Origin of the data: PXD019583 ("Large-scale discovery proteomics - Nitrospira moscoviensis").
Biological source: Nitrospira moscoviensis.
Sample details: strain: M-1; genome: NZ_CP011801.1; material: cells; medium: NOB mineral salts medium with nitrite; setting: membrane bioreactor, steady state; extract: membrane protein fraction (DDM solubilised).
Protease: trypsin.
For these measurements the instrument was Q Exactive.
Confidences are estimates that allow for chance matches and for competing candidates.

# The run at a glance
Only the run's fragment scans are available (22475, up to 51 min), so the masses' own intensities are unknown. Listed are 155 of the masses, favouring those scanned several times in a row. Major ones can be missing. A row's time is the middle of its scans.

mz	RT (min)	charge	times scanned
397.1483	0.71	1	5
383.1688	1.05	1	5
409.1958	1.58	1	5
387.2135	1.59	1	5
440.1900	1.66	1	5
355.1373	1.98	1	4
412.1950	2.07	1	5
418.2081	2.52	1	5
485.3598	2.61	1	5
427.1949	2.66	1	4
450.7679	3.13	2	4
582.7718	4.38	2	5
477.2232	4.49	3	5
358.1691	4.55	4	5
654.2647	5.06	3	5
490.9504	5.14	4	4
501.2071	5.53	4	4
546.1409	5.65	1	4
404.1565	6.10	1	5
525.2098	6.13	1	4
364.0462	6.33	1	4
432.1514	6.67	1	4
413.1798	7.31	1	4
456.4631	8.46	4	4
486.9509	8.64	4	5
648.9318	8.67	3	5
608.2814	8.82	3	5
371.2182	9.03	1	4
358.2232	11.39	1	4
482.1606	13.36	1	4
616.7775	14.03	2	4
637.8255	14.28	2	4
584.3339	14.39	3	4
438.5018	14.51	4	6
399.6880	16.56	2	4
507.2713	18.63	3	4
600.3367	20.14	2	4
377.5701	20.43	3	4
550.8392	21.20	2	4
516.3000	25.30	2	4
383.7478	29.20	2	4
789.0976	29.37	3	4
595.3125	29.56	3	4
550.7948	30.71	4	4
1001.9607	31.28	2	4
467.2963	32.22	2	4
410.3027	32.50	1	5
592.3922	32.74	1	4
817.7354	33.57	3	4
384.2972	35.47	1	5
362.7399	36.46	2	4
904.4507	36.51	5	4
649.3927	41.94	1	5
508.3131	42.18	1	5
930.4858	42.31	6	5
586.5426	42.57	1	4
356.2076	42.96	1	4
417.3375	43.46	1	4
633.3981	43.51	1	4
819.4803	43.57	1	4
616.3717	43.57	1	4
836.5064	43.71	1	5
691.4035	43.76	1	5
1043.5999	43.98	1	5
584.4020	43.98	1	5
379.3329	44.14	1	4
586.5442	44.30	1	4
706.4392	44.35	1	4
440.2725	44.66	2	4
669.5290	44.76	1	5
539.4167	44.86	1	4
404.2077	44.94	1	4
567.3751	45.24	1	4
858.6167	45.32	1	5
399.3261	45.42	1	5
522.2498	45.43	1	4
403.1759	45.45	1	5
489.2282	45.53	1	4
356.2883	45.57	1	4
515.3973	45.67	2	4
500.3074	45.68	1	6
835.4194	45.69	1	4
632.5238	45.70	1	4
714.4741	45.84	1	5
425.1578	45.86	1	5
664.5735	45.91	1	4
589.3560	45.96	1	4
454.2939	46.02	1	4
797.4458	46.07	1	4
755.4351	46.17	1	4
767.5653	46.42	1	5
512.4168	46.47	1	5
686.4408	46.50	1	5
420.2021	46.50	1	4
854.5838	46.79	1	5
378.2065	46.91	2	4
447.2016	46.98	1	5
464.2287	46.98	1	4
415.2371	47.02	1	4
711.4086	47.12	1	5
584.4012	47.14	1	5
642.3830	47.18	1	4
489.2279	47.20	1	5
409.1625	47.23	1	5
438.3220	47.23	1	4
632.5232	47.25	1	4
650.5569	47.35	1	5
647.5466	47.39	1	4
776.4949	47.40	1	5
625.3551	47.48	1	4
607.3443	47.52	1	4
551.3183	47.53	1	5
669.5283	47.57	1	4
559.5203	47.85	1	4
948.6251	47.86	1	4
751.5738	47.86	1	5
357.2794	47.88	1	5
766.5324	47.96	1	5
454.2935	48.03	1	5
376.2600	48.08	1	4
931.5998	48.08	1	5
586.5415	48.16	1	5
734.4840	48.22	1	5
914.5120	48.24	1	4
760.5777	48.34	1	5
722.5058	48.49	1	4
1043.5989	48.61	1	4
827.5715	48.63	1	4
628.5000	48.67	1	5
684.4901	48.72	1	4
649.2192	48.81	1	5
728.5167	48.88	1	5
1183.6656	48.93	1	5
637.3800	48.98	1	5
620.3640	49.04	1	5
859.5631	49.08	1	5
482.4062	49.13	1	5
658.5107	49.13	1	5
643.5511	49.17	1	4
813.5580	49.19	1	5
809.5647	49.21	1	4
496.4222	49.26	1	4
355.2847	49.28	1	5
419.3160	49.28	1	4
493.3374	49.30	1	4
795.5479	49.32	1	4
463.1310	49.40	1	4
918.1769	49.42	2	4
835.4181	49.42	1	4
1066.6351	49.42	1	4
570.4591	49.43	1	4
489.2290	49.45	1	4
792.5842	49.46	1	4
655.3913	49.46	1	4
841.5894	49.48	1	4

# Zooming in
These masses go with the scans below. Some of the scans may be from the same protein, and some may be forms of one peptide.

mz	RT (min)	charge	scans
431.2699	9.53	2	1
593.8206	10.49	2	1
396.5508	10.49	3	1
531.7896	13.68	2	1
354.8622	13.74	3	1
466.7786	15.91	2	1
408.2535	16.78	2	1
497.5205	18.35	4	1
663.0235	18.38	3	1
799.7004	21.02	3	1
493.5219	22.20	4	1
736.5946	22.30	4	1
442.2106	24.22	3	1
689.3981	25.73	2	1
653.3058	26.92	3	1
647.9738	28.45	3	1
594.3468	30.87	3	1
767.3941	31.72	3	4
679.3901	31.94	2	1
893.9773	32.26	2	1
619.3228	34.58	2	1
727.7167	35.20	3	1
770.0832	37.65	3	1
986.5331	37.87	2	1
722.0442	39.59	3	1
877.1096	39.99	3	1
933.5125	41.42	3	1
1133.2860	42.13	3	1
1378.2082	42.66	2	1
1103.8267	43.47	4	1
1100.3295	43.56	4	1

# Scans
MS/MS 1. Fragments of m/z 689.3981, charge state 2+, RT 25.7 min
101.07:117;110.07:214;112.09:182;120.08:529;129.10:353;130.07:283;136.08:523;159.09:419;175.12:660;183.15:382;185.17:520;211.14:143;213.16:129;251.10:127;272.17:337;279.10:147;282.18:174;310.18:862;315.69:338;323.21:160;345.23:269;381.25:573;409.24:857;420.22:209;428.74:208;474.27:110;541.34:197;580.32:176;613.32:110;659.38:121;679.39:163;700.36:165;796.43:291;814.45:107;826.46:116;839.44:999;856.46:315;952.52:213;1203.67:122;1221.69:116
Peptide: no confident match

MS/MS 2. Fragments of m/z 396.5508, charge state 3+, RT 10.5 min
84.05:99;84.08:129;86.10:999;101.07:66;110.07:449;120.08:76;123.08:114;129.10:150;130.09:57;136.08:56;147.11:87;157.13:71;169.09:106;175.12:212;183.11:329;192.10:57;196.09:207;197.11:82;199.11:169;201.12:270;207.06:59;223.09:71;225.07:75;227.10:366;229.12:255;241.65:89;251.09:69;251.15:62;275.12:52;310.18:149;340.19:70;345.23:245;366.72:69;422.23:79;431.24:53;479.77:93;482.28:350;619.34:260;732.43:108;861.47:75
Peptide: LDPEIHHGLR as its M+1 isotope [99%]
What each peak is: 84.05 imm(E-H2O), 86.10 imm(L/I), 110.07 imm(H), 175.12 y1, 199.11 int PE-CO, 201.12 a2, 227.10 int PE, 229.12 b2, 241.65 y4 2+, 251.15 int IH, 275.12 int HH, 310.18 y5 2+, 340.19 int PEI, 345.23 y3, 366.72 y6 2+, 422.23 y7-H2O 2+, 431.24 y7 2+, 479.77 y8 2+, 482.28 y4, 619.34 y5, 732.43 y6, 861.47 y7

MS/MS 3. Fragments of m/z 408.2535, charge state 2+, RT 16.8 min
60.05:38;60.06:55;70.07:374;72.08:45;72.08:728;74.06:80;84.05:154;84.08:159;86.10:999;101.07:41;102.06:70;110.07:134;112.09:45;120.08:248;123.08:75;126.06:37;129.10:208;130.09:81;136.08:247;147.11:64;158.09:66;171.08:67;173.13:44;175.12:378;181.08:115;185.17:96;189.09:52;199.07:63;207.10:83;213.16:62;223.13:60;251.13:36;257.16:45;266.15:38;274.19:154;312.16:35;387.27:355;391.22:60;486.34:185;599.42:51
Peptide: ESLVLVR [99%]
What each peak is: 60.05 imm(S), 72.08 imm(V), 84.05 imm(E-H2O), 86.10 imm(L/I), 102.06 a1, 112.09 imm(R-NH3), 158.09 y1-NH3, 175.12 y1, 185.17 int LV-CO, 189.09 a2, 199.07 b2-H2O, 213.16 int LV, 257.16 y2-NH3, 274.19 y2, 312.16 b3-H2O, 387.27 y3, 486.34 y4, 599.42 y5

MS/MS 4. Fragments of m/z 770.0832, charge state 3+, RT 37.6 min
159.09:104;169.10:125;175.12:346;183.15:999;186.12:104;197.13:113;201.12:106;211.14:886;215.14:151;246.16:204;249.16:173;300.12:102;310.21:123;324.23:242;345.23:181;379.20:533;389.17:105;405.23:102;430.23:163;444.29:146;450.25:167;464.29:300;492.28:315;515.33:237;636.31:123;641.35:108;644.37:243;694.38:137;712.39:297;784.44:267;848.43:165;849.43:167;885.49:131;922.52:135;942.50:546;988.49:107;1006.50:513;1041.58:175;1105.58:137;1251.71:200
Peptide: [Gln->pyro-Glu]-QAVPLITSEAPLVGTGM[Oxidation]EAVVAR [99%]
What each peak is: 175.12 y1, 246.16 y2, 310.21 int VPL, 324.23 int PLI, 345.23 y3, 379.20 b4, 389.17 int TSEA, 444.29 y4, 464.29 a5, 492.28 b5, 515.33 y5, 641.35 int PLITSE, 644.37 y6, 784.44 y8-CH4SO, 848.43 y8, 849.43 y8 isotope, 885.49 y9-CH4SO, 942.50 y10-CH4SO, 988.49 y10-H2O, 1006.50 y10, 1041.58 y11-CH4SO, 1251.71 y13-CH4SO

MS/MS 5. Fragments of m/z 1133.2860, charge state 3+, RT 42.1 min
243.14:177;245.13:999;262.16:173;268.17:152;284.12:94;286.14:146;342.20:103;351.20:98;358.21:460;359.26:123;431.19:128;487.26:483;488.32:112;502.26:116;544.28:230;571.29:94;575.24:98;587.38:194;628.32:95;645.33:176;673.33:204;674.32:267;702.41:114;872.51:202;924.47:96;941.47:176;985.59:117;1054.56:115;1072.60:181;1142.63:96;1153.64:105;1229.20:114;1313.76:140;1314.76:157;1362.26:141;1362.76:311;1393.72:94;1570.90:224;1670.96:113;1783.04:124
Peptide: GEPFLEPGLPESFN[Deamidated]VLVKELQSLGLDVELVK as its M+1 isotope [45%] / GEPFLEPGLPESFNVLVKELQSLGLDVELVK as its M+2 isotope [45%]
Either deamidation, or the instrument picked a heavier isotope.
What each peak is under the best match: 268.17 int PGL, 284.12 b3, 286.14 int GLD, 342.20 int VEL, 358.21 int PFL, 359.26 y3, 431.19 b4, 487.26 int EPFL, 488.32 y4, 544.28 b5, 587.38 y5, 645.33 a6, 673.33 b6, 702.41 y6, 872.51 y8, 985.59 y9, 1072.60 y19 2+, 1229.20 y22 2+, 1313.76 y12, 1314.76 y12 isotope, 1362.76 y25 2+, 1570.90 y14, 1783.04 y16

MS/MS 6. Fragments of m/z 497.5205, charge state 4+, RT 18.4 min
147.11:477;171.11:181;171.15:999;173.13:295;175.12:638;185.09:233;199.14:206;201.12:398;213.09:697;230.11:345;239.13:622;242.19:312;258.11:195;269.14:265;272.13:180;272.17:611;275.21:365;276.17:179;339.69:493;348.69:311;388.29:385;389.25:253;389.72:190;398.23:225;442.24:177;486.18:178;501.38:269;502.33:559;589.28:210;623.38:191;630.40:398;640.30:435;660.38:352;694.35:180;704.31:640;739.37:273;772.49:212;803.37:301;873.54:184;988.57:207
Peptide: VVGRDLM[Oxidation]DPDTGDVILKK [90%]
What each peak is: 147.11 y1, 171.15 a2, 199.14 b2, 272.13 int GDV, 275.21 y2, 388.29 y3, 442.24 int GRDL, 486.18 int PDTGD, 501.38 y4, 772.49 y7, 873.54 y8, 988.57 y9

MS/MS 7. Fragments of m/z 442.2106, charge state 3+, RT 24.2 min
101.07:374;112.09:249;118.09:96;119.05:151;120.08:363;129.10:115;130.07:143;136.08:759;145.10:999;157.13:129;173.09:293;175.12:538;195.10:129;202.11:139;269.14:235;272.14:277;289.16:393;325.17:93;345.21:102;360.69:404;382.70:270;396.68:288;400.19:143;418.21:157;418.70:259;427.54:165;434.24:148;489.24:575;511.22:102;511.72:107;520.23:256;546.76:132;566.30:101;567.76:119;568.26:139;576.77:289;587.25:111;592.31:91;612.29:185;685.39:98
Peptide: unassigned

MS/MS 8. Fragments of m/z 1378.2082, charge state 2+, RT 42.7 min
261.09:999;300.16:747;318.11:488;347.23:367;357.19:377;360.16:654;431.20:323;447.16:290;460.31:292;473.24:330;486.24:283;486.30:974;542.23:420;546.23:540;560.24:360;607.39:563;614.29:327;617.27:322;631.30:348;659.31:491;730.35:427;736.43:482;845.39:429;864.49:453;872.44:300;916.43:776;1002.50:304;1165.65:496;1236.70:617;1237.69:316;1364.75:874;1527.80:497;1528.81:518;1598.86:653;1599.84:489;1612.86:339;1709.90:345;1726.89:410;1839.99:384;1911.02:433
Peptide: LGEMEVWALQAYGAASTLQEFLTVK [99%]
What each peak is: 261.09 int EM, 300.16 b3, 318.11 int GEM, 347.23 y3, 357.19 int VWA, 360.16 int MEV, 431.20 b4, 447.16 int GEME, 460.31 y4, 486.24 int EVWA, 542.23 b5-H2O, 560.24 b5, 607.39 y5, 659.31 b6, 736.43 y6, 845.39 b7, 864.49 y7, 916.43 b8, 1165.65 y10, 1236.70 y11, 1364.75 y13, 1527.80 y14, 1528.81 y14 isotope, 1598.86 y15, 1709.90 y16-NH3, 1726.89 y16, 1839.99 y17, 1911.02 y18

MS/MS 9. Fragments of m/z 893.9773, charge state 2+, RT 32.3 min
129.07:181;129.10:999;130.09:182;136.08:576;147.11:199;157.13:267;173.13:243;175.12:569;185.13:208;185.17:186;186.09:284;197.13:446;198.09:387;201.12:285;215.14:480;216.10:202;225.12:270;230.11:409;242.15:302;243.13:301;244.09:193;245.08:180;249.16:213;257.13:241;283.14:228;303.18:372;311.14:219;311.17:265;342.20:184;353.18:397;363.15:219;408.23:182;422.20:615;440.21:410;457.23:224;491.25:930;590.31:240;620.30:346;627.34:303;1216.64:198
Peptide: ELQSLGLDVELVKTQD [90%]
What each peak is: 215.14 a2, 225.12 b2-H2O, 243.13 b2, 244.09 y2-H2O, 245.08 y2-NH3, 342.20 int VEL, 353.18 b3-H2O, 363.15 y3, 440.21 b4-H2O, 457.23 int LDVE, 491.25 y4, 590.31 y5, 1216.64 y11

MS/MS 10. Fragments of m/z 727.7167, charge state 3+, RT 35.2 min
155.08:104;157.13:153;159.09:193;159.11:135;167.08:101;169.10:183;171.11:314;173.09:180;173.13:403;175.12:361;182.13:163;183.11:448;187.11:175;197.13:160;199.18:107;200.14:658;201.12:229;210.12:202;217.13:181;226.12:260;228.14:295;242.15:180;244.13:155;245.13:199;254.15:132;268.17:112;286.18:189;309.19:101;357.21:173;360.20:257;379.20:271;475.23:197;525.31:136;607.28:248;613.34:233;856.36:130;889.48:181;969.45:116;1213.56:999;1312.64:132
Peptide: QVVSVATALVPFLEHDDANR [90%]
What each peak is: 155.08 int AT-H2O, 159.11 int VS-CO, 169.10 int VS-H2O, 171.11 int VA, 173.09 int AT, 175.12 y1, 187.11 int VS, 197.13 int VP, 200.14 a2, 210.12 b2-H2O, 217.13 int PF-CO, 226.12 int ATA-H2O, 228.14 b2, 244.13 int ATA, 245.13 int PF, 268.17 int VVS-H2O, 286.18 int VVS, 309.19 b3-H2O, 357.21 int VSVA, 360.20 y3, 475.23 y4, 607.28 y10 2+, 856.36 y7, 969.45 y8, 1213.56 y10, 1312.64 y11

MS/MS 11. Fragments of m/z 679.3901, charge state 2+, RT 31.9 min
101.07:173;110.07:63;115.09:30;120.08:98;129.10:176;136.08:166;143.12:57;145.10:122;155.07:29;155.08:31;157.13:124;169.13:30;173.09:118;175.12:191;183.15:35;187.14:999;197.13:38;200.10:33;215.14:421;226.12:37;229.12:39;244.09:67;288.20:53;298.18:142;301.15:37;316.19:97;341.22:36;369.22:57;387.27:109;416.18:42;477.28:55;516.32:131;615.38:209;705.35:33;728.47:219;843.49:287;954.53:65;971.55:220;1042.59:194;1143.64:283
Peptide: TLTAQDIVEVIR [99%]
What each peak is: 101.07 imm(Q), 145.10 int TA-CO, 155.08 int TA-H2O, 173.09 int TA, 175.12 y1, 187.14 a2, 197.13 b2-H2O, 200.10 int AQ, 215.14 b2, 229.12 int DI, 244.09 int QD, 288.20 y2, 298.18 b3-H2O, 301.15 int TAQ, 316.19 b3, 369.22 b4-H2O, 387.27 y3, 416.18 int TAQD, 477.28 y8-H2O 2+, 516.32 y4, 615.38 y5, 728.47 y6, 843.49 y7, 954.53 y8-NH3, 971.55 y8, 1042.59 y9, 1143.64 y10

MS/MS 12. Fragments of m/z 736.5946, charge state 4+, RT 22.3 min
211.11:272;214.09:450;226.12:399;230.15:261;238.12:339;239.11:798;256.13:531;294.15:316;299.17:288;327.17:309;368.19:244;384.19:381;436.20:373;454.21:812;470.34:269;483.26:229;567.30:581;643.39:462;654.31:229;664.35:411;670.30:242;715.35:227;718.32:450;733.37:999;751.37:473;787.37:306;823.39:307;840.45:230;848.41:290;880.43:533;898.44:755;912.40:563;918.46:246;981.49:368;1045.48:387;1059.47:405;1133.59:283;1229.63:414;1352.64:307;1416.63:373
Peptide: THTNPLSFM[Oxidation]PSAAGVGSAAAFGHSAEHM[Oxidation]K [90%]
What each peak is: 230.15 y2-CH4SO, 238.12 int PSA-H2O, 239.11 b2, 256.13 int PSA, 294.15 y2, 299.17 int AAGV, 327.17 int PSAA, 384.19 int PSAAG, 436.20 b4-H2O, 454.21 b4, 483.26 int PSAAGV, 664.35 b6, 718.32 y6, 733.37 b7-H2O, 751.37 b7, 880.43 b8-H2O, 898.44 b8, 912.40 y8, 1045.48 b9, 1059.47 y9, 1352.64 y14-CH4SO, 1416.63 y14

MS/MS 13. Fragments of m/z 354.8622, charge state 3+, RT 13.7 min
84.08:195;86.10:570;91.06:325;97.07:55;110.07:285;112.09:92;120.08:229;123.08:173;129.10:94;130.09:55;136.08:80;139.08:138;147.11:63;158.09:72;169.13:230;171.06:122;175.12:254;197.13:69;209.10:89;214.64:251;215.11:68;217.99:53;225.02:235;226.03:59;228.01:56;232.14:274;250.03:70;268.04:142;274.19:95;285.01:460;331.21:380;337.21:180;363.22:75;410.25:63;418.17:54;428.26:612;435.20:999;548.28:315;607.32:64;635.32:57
Peptide: RYDLSPVGR [99%]
What each peak is: 86.10 imm(L/I), 112.09 imm(R-NH3), 136.08 imm(Y), 158.09 y1-NH3, 169.13 int PV-CO, 175.12 y1, 197.13 int PV, 214.64 y4 2+, 215.11 y2-NH3, 232.14 y2, 331.21 y3, 410.25 y4-H2O, 418.17 b3-NH3, 428.26 y4, 435.20 b3, 548.28 b4, 607.32 a5, 635.32 b5

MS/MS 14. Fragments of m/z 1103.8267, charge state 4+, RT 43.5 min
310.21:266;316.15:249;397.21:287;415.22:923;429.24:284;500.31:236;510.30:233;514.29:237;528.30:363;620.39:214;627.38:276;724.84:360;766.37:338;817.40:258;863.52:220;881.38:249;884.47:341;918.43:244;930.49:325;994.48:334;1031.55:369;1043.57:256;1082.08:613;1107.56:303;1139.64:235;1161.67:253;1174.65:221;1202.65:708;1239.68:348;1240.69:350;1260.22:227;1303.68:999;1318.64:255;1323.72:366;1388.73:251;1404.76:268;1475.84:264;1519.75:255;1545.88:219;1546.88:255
Peptide: LTAEIVEQIVESDVEEFKVIYLDTATATPVILDTLEM[Oxidation]EK as its M+1 isotope [90%]
What each peak is: 310.21 int PVI, 316.15 int VES, 397.21 b4-H2O, 415.22 b4, 429.24 int IVES, 500.31 a5, 510.30 b5-H2O, 528.30 b5, 627.38 b6, 766.37 y6, 817.40 y7-CH4SO, 881.38 y7, 884.47 b8, 994.48 y8, 1107.56 y9, 1239.68 y11-CH4SO, 1240.69 y22 2+, 1303.68 y11

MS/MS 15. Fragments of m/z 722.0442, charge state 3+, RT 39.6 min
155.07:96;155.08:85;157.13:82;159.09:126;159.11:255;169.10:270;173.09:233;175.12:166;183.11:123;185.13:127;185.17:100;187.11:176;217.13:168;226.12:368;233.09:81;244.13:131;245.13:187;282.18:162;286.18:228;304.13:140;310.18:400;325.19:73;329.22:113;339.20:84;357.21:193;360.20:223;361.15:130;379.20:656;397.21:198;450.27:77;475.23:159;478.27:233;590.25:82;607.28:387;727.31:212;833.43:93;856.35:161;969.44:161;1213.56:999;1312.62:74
Against scan 10, this peptide measures about 17.02 Da lighter. Recurring here: scan 10's y1, y3, y4, y7, y8, y10, y10 2+ and y11.
Peptide: [Gln->pyro-Glu]-QVVSVATALVPFLEHDDANR [99%]
What each peak is: 155.08 int AT-H2O, 157.13 int AL-CO, 159.11 int VS-CO, 169.10 int VS-H2O, 173.09 int AT, 175.12 y1, 183.11 a2, 185.13 int AL, 187.11 int VS, 217.13 int PF-CO, 226.12 int ATA-H2O, 244.13 int ATA, 245.13 int PF, 282.18 a3, 286.18 int VVS, 310.18 b3, 357.21 int VSVA, 360.20 y3, 379.20 b4-H2O, 397.21 b4, 475.23 y4, 478.27 b5-H2O, 590.25 y5, 607.28 y10 2+, 727.31 y6, 856.35 y7, 969.44 y8, 1213.56 y10, 1312.62 y11

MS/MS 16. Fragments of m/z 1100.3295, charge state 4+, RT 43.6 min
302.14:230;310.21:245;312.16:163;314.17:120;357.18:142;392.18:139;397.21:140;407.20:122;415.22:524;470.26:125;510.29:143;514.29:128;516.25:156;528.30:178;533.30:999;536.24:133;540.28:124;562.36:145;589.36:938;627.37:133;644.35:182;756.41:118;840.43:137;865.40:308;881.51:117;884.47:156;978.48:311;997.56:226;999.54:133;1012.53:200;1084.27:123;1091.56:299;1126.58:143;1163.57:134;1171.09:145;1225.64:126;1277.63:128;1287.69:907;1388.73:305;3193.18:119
Peptide: LTAEIVEQIVESDVEEFKVIYLDTATATPVILDTLEMEK as its M+3 isotope [90%]
What each peak is: 302.14 int TAE, 310.21 int PVI, 314.17 int AEI, 392.18 int YLD, 397.21 b4-H2O, 407.20 y3, 415.22 b4, 470.26 int IVEQ, 510.29 b5-H2O, 528.30 b5, 536.24 y4, 627.37 b6, 644.35 y11 2+, 756.41 b7, 865.40 y7, 884.47 b8, 978.48 y8, 997.56 b9, 1091.56 y9, 1287.69 y11, 1388.73 y12

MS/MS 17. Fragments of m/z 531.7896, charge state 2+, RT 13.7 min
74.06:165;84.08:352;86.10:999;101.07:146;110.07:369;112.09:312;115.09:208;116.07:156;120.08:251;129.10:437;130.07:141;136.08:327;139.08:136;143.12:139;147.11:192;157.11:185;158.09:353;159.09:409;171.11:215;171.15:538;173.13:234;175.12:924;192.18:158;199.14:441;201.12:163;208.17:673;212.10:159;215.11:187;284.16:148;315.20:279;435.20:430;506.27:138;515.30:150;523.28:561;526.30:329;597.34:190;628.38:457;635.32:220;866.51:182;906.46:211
The same neutral mass as scan 13, in a different charge state and at about the same time. The peaks in common include that scan's b3, b5 and y1.
Peptide: RYDLSPVGR [99%]
What each peak is: 86.10 imm(L/I), 112.09 imm(R-NH3), 136.08 imm(Y), 157.11 y1-H2O, 158.09 y1-NH3, 175.12 y1, 215.11 y2-NH3, 284.16 int SPV, 435.20 b3, 515.30 y5, 523.28 precursor-NH3 2+, 628.38 y6, 635.32 b5, 906.46 y8

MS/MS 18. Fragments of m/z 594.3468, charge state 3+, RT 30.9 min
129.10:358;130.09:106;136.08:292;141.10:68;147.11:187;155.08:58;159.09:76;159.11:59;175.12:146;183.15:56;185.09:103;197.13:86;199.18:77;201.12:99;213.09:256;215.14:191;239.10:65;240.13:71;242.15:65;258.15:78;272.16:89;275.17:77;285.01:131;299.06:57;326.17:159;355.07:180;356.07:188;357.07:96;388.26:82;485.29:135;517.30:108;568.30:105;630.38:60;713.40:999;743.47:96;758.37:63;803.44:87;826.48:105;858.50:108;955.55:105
Peptide: IRTNIDIPDLIEIQK [99%]
What each peak is: 129.10 y1-H2O, 130.09 y1-NH3, 147.11 y1, 185.09 int PD-CO, 213.09 int PD, 242.15 int IQ, 258.15 y2-NH3, 275.17 y2, 326.17 int DIP, 388.26 y3, 485.29 b4, 517.30 y4, 568.30 int PDLIE, 630.38 y5, 713.40 b6, 743.47 y6, 826.48 b7, 858.50 y7, 955.55 y8

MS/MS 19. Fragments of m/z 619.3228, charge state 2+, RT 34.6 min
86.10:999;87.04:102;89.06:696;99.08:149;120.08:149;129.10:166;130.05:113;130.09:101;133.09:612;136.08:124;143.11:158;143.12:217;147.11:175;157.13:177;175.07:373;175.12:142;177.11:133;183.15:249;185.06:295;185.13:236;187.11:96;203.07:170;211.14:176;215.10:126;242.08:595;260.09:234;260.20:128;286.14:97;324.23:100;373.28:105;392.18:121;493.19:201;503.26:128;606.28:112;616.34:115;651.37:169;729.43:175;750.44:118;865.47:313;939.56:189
Peptide: DSGLDVYDLIK [99%]
What each peak is: 86.10 imm(L/I), 129.10 y1-H2O, 130.09 y1-NH3, 136.08 imm(Y), 147.11 y1, 175.07 a2, 185.06 b2-H2O, 187.11 int DV-CO, 203.07 b2, 215.10 int DV, 242.08 b3-H2O, 260.09 b3, 260.20 y2, 286.14 int GLD, 373.28 y3, 392.18 int YDL, 493.19 int DVYD, 651.37 y5, 750.44 y6, 865.47 y7

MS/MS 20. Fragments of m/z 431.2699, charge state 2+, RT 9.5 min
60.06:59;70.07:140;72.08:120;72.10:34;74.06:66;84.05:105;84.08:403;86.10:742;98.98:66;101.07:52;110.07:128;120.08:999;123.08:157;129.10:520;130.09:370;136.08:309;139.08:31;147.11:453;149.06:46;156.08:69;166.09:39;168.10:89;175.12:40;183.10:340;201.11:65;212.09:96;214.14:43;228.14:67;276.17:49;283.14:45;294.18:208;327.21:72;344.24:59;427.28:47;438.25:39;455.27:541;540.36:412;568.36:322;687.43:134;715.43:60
Peptide: RVAQIFK [95%]
What each peak is: 72.08 imm(V), 84.05 imm(Q-NH3), 84.08 imm(K-NH3), 86.10 imm(L/I), 101.07 imm(Q), 120.08 imm(F), 129.10 y1-H2O, 130.09 y1-NH3, 147.11 y1, 228.14 b4 2+, 276.17 b5-NH3 2+, 294.18 y2, 327.21 b3, 427.28 a4, 438.25 b4-NH3, 455.27 b4, 540.36 a5, 568.36 b5, 687.43 a6, 715.43 b6

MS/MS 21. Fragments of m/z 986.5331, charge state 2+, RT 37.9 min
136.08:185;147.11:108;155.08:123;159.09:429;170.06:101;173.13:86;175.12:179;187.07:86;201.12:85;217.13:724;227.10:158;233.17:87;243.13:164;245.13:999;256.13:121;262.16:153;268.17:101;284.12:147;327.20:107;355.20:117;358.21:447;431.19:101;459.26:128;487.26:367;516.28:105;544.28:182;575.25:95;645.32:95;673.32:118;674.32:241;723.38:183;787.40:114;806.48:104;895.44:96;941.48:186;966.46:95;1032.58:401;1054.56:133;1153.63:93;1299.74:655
Peptide: GEPFLEPGLPESFNVLVK [90%]
What each peak is: 147.11 y1, 187.07 b2, 256.13 a3, 268.17 int PGL, 284.12 b3, 327.20 int NVL, 358.21 int PFL, 431.19 b4, 487.26 int EPFL, 516.28 a5, 544.28 b5, 575.25 int PESFN, 645.32 a6, 673.32 b6, 674.32 int PESFNV, 806.48 y7, 1032.58 y9, 1299.74 y12

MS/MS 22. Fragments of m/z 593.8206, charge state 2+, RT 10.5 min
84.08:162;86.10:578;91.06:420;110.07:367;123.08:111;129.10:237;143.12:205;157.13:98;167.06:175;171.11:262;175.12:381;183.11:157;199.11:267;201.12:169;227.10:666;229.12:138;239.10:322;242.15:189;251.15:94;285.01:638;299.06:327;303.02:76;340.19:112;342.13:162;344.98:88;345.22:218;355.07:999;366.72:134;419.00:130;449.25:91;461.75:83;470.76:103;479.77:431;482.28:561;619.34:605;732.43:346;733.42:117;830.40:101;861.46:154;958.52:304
Peptide: LDPEIHHGLR [99%]
What each peak is: 86.10 imm(L/I), 110.07 imm(H), 143.12 int GL-CO, 171.11 int GL, 175.12 y1, 199.11 int PE-CO, 201.12 a2, 227.10 int PE, 229.12 b2, 251.15 int IH, 340.19 int PEI, 342.13 int DPE, 345.22 y3, 366.72 y6 2+, 470.76 y8-H2O 2+, 479.77 y8 2+, 482.28 y4, 619.34 y5, 732.43 y6, 861.46 y7, 958.52 y8

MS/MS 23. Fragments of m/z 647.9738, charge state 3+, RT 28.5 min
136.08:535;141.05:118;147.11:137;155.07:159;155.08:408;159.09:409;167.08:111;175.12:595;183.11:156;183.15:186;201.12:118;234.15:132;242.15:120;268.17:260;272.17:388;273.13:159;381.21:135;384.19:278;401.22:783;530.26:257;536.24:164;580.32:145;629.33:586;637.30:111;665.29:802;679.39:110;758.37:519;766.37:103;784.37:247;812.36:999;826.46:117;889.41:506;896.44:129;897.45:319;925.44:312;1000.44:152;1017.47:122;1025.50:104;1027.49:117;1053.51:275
Peptide: RSYEEFLQMEVEPER [99%]
What each peak is: 136.08 imm(Y), 175.12 y1, 242.15 int LQ, 384.19 y3-NH3, 401.22 y3, 530.26 y4, 536.24 b4, 629.33 y5, 637.30 a5, 665.29 b5, 758.37 y6, 784.37 a6, 812.36 b6, 889.41 y7, 897.45 a7, 925.44 b7, 1000.44 y8-NH3, 1017.47 y8, 1025.50 a8, 1053.51 b8

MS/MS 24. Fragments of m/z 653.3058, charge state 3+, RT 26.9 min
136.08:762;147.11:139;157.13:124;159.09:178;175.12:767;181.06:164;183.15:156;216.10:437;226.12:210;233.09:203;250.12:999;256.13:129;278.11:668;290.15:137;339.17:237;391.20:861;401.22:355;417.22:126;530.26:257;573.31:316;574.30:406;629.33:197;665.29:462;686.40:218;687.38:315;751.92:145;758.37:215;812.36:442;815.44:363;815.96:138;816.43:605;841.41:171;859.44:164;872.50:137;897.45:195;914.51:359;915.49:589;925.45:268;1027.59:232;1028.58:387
Compared with scan 23, this peptide measures about 16.00 Da heavier. Recurring here: scan 23's b5, b6, b7, y1, y3, y4, y5 and y6.
Peptide: RSYEEFLQM[Oxidation]EVEPER [99%]
What each peak is: 136.08 imm(Y), 175.12 y1, 401.22 y3, 530.26 y4, 629.33 y5, 665.29 b5, 758.37 y6, 812.36 b6, 841.41 y7-CH4SO, 897.45 a7, 925.45 b7

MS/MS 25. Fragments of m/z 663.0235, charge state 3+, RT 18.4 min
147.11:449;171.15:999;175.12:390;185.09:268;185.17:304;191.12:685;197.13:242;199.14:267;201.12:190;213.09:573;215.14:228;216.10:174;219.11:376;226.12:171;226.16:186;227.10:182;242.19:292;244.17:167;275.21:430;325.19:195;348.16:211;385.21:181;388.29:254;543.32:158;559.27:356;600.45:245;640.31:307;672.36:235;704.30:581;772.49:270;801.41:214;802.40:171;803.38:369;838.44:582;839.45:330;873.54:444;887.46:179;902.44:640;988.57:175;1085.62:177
Same neutral mass as scan 6, in a different charge state and at about the same time. The peaks in common include scan 6's b2, y1, y2, y3, y7, y8 and y9.
Peptide: VVGRDLM[Oxidation]DPDTGDVILKK [99%]
What each peak is: 147.11 y1, 171.15 a2, 199.14 b2, 275.21 y2, 385.21 b7-H2O 2+, 388.29 y3, 543.32 y10 2+, 600.45 y5, 772.49 y7, 838.44 b8-CH4SO, 873.54 y8, 902.44 b8, 988.57 y9, 1085.62 y10

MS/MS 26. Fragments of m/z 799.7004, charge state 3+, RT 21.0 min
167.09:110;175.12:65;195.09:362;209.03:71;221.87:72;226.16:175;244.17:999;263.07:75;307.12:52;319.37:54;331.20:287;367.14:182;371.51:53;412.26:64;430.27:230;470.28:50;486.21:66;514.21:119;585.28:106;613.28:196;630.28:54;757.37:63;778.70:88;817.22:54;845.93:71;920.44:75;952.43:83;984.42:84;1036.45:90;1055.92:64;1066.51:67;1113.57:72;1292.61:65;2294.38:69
Peptide: HGGDFVM[Oxidation]ATPDRIEYM[Oxidation]DVSPK [90%]
What each peak is: 167.09 a2, 195.09 b2, 226.16 y2-H2O, 244.17 y2, 263.07 int M[Oxidation]D, 331.20 y3, 367.14 b4, 412.26 y4-H2O, 430.27 y4, 486.21 a5, 514.21 b5, 585.28 a6, 613.28 b6, 920.44 y8-CH4SO, 984.42 b17 2+

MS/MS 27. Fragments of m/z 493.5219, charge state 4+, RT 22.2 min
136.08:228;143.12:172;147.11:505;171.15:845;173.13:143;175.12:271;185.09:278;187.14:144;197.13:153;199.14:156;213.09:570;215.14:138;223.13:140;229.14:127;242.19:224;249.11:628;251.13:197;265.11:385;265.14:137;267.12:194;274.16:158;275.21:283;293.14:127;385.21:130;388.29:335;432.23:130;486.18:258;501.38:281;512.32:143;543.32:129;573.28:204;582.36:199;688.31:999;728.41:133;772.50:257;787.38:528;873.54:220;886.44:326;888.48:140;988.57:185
Against scan 25, the neutral mass is about 15.99 Da lighter. Recurring here: that scan's b2, y1, y2, y3, y7, y8, y9 and y10 2+. Moved by the same mass: that scan's b8 to 886.44.
Peptide: VVGRDLMDPDTGDVILKK [99%]
What each peak is: 147.11 y1, 171.15 a2, 199.14 b2, 275.21 y2, 385.21 int GDVI, 388.29 y3, 486.18 int PDTGD, 501.38 y4, 543.32 y10 2+, 772.50 y7, 873.54 y8, 886.44 b8, 988.57 y9

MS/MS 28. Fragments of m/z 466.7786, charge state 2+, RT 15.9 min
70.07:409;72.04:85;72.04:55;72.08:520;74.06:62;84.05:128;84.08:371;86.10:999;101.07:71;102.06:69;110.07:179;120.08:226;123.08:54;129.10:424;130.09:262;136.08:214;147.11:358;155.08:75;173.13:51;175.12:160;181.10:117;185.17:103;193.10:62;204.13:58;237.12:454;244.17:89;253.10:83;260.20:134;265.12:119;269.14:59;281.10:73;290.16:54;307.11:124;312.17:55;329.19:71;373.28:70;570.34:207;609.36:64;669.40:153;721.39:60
Peptide: M[Oxidation]PTTILLK [90%]
What each peak is: 70.07 imm(P), 74.06 imm(T), 84.08 imm(K-NH3), 86.10 imm(L/I), 129.10 y1-H2O, 130.09 y1-NH3, 147.11 y1, 181.10 b2-CH4SO, 260.20 y2, 373.28 y3, 609.36 b6-CH4SO

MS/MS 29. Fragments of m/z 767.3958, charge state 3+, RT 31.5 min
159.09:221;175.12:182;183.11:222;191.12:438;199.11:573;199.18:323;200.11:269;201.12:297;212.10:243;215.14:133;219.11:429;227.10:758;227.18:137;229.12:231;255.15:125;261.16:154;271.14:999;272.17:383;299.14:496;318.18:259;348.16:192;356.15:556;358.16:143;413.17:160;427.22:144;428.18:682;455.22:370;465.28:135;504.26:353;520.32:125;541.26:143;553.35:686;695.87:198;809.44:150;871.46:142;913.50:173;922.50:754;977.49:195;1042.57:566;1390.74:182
Peptide: IDPEEVINPNHPNLTIWGNK [90%]
What each peak is: 159.09 imm(W), 201.12 a2, 229.12 b2, 261.16 y2, 318.18 y3, 356.15 int PEE, 358.16 int EEV, 427.22 a4, 455.22 b4, 504.26 y4, 695.87 y12 2+, 809.44 y14 2+, 1042.57 y9, 1390.74 y12

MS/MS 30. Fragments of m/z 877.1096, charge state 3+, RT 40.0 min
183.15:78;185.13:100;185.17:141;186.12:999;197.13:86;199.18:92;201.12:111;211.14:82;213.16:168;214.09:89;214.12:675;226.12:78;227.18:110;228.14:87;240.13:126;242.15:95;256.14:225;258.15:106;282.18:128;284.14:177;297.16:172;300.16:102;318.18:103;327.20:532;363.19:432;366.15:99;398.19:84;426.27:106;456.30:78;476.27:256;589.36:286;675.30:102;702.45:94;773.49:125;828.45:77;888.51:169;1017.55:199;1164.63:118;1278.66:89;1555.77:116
Peptide: NVLVAFM[Oxidation]PWGGYNFEDAILLSEK [99%]
What each peak is: 185.13 int AI, 185.17 int VL-CO, 186.12 a2, 199.18 int IL-CO, 201.12 int LS, 213.16 int VL, 214.12 b2, 227.18 int IL, 256.14 int PW-CO, 258.15 y2-H2O, 284.14 int PW, 300.16 int DAI, 318.18 int VAF, 327.20 b3, 363.19 y3, 366.15 int AFM[Oxidation], 398.19 int PWGG, 426.27 b4, 476.27 y4, 589.36 y5, 702.45 y6, 888.51 y8, 1017.55 y9, 1164.63 y10, 1278.66 y11, 1555.77 y14

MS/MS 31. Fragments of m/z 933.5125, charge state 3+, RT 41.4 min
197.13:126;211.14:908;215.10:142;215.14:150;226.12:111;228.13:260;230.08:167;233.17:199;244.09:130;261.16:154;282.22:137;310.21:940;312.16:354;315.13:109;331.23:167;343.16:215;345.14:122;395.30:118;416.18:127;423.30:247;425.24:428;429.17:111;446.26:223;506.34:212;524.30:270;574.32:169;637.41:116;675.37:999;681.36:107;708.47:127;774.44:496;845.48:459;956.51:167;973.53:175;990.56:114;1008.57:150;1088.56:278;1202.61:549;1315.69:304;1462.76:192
Peptide: DVPLVITLAADGGLFLNDQAVTQDALK as its M+1 isotope [99%]
What each peak is: 197.13 int VP, 211.14 int PL, 215.10 b2, 215.14 int IT, 228.13 int LN, 230.08 int ND, 233.17 int LF-CO, 244.09 int DQ, 261.16 int LF, 310.21 int VPL, 312.16 b3, 315.13 int DQA, 331.23 y3, 343.16 int LND, 345.14 int TQD, 416.18 int TQDA, 423.30 int PLVI, 425.24 b4, 429.17 int NDQA, 446.26 y4, 524.30 b5, 574.32 y5, 675.37 y6, 774.44 y7, 845.48 y8, 956.51 y9-NH3, 973.53 y9, 1088.56 y10, 1202.61 y11, 1315.69 y12, 1462.76 y13

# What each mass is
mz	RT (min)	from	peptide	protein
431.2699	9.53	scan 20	RVAQIFK	forD
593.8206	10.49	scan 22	LDPEIHHGLR	rpoB
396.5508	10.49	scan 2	LDPEIHHGLR as its M+1 isotope	rpoB
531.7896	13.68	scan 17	RYDLSPVGR	rpoB
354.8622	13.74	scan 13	RYDLSPVGR	rpoB
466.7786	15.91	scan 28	M[Oxidation]PTTILLK	rpoB
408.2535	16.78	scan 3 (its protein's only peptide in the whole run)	ESLVLVR	exbD (rests on one peptide)
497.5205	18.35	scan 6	VVGRDLM[Oxidation]DPDTGDVILKK	rpoB
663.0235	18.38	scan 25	VVGRDLM[Oxidation]DPDTGDVILKK	rpoB
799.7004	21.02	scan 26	HGGDFVM[Oxidation]ATPDRIEYM[Oxidation]DVSPK	rpoB
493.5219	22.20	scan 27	VVGRDLMDPDTGDVILKK	rpoB
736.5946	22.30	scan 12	THTNPLSFM[Oxidation]PSAAGVGSAAAFGHSAEHM[Oxidation]K	forD
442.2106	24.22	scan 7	unknown	-
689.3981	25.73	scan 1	unknown	-
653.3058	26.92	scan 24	RSYEEFLQM[Oxidation]EVEPER	rpoB
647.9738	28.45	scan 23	RSYEEFLQMEVEPER	rpoB
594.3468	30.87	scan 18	IRTNIDIPDLIEIQK	rpoB
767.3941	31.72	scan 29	IDPEEVINPNHPNLTIWGNK	forD
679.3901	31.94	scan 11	TLTAQDIVEVIR	rpoB
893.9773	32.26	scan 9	ELQSLGLDVELVKTQD	rpoB
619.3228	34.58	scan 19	DSGLDVYDLIK	rpoB
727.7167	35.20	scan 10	QVVSVATALVPFLEHDDANR	rpoB
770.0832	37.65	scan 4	[Gln->pyro-Glu]-QAVPLITSEAPLVGTGM[Oxidation]EAVVAR	rpoB
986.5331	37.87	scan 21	GEPFLEPGLPESFNVLVK	rpoB
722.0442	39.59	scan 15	[Gln->pyro-Glu]-QVVSVATALVPFLEHDDANR	rpoB
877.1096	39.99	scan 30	NVLVAFM[Oxidation]PWGGYNFEDAILLSEK	rpoB
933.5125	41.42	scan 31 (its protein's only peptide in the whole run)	DVPLVITLAADGGLFLNDQAVTQDALK as its M+1 isotope	exbD (rests on one peptide)
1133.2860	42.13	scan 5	GEPFLEPGLPESFN[Deamidated]VLVKELQSLGLDVELVK as its M+1 isotope (uncertain)	rpoB
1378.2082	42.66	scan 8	LGEMEVWALQAYGAASTLQEFLTVK	rpoB
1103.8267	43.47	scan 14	LTAEIVEQIVESDVEEFKVIYLDTATATPVILDTLEM[Oxidation]EK as its M+1 isotope	rpoB
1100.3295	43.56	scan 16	LTAEIVEQIVESDVEEFKVIYLDTATATPVILDTLEMEK as its M+3 isotope	rpoB

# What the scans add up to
- Scans 2, 4, 5, 6, 8, 9, 10, 11, 13, 14, 15, 16, 17, 18, 19, 21, 22, 23, 24, 25, 26, 27, 28 and 30: 17 peptides of DNA-directed RNA polymerase subunit beta (rpoB, A0A0K2GAJ6). These scans cover residues 18-47, 210-217, 247-256, 324-362, 401-409, 426-437, 645-685, 695-717, 753-763, 807-829, 991-1008, 1244-1268 and 1285-1318 of its 1318 residues.
- Scans 3 and 31: 2 peptides of Biopolymer transport protein exbD (exbD, A0A0K2G8T1). These scans cover residues 51-77 and 86-92 of its 124 residues.
- Scans 12, 20 and 29: 3 peptides of 2-oxoglutarate:ferredoxin oxidoreductase delta subunit (forD, A0A0K2G932). These scans cover residues 114-133, 188-194 and 225-253 of its 256 residues.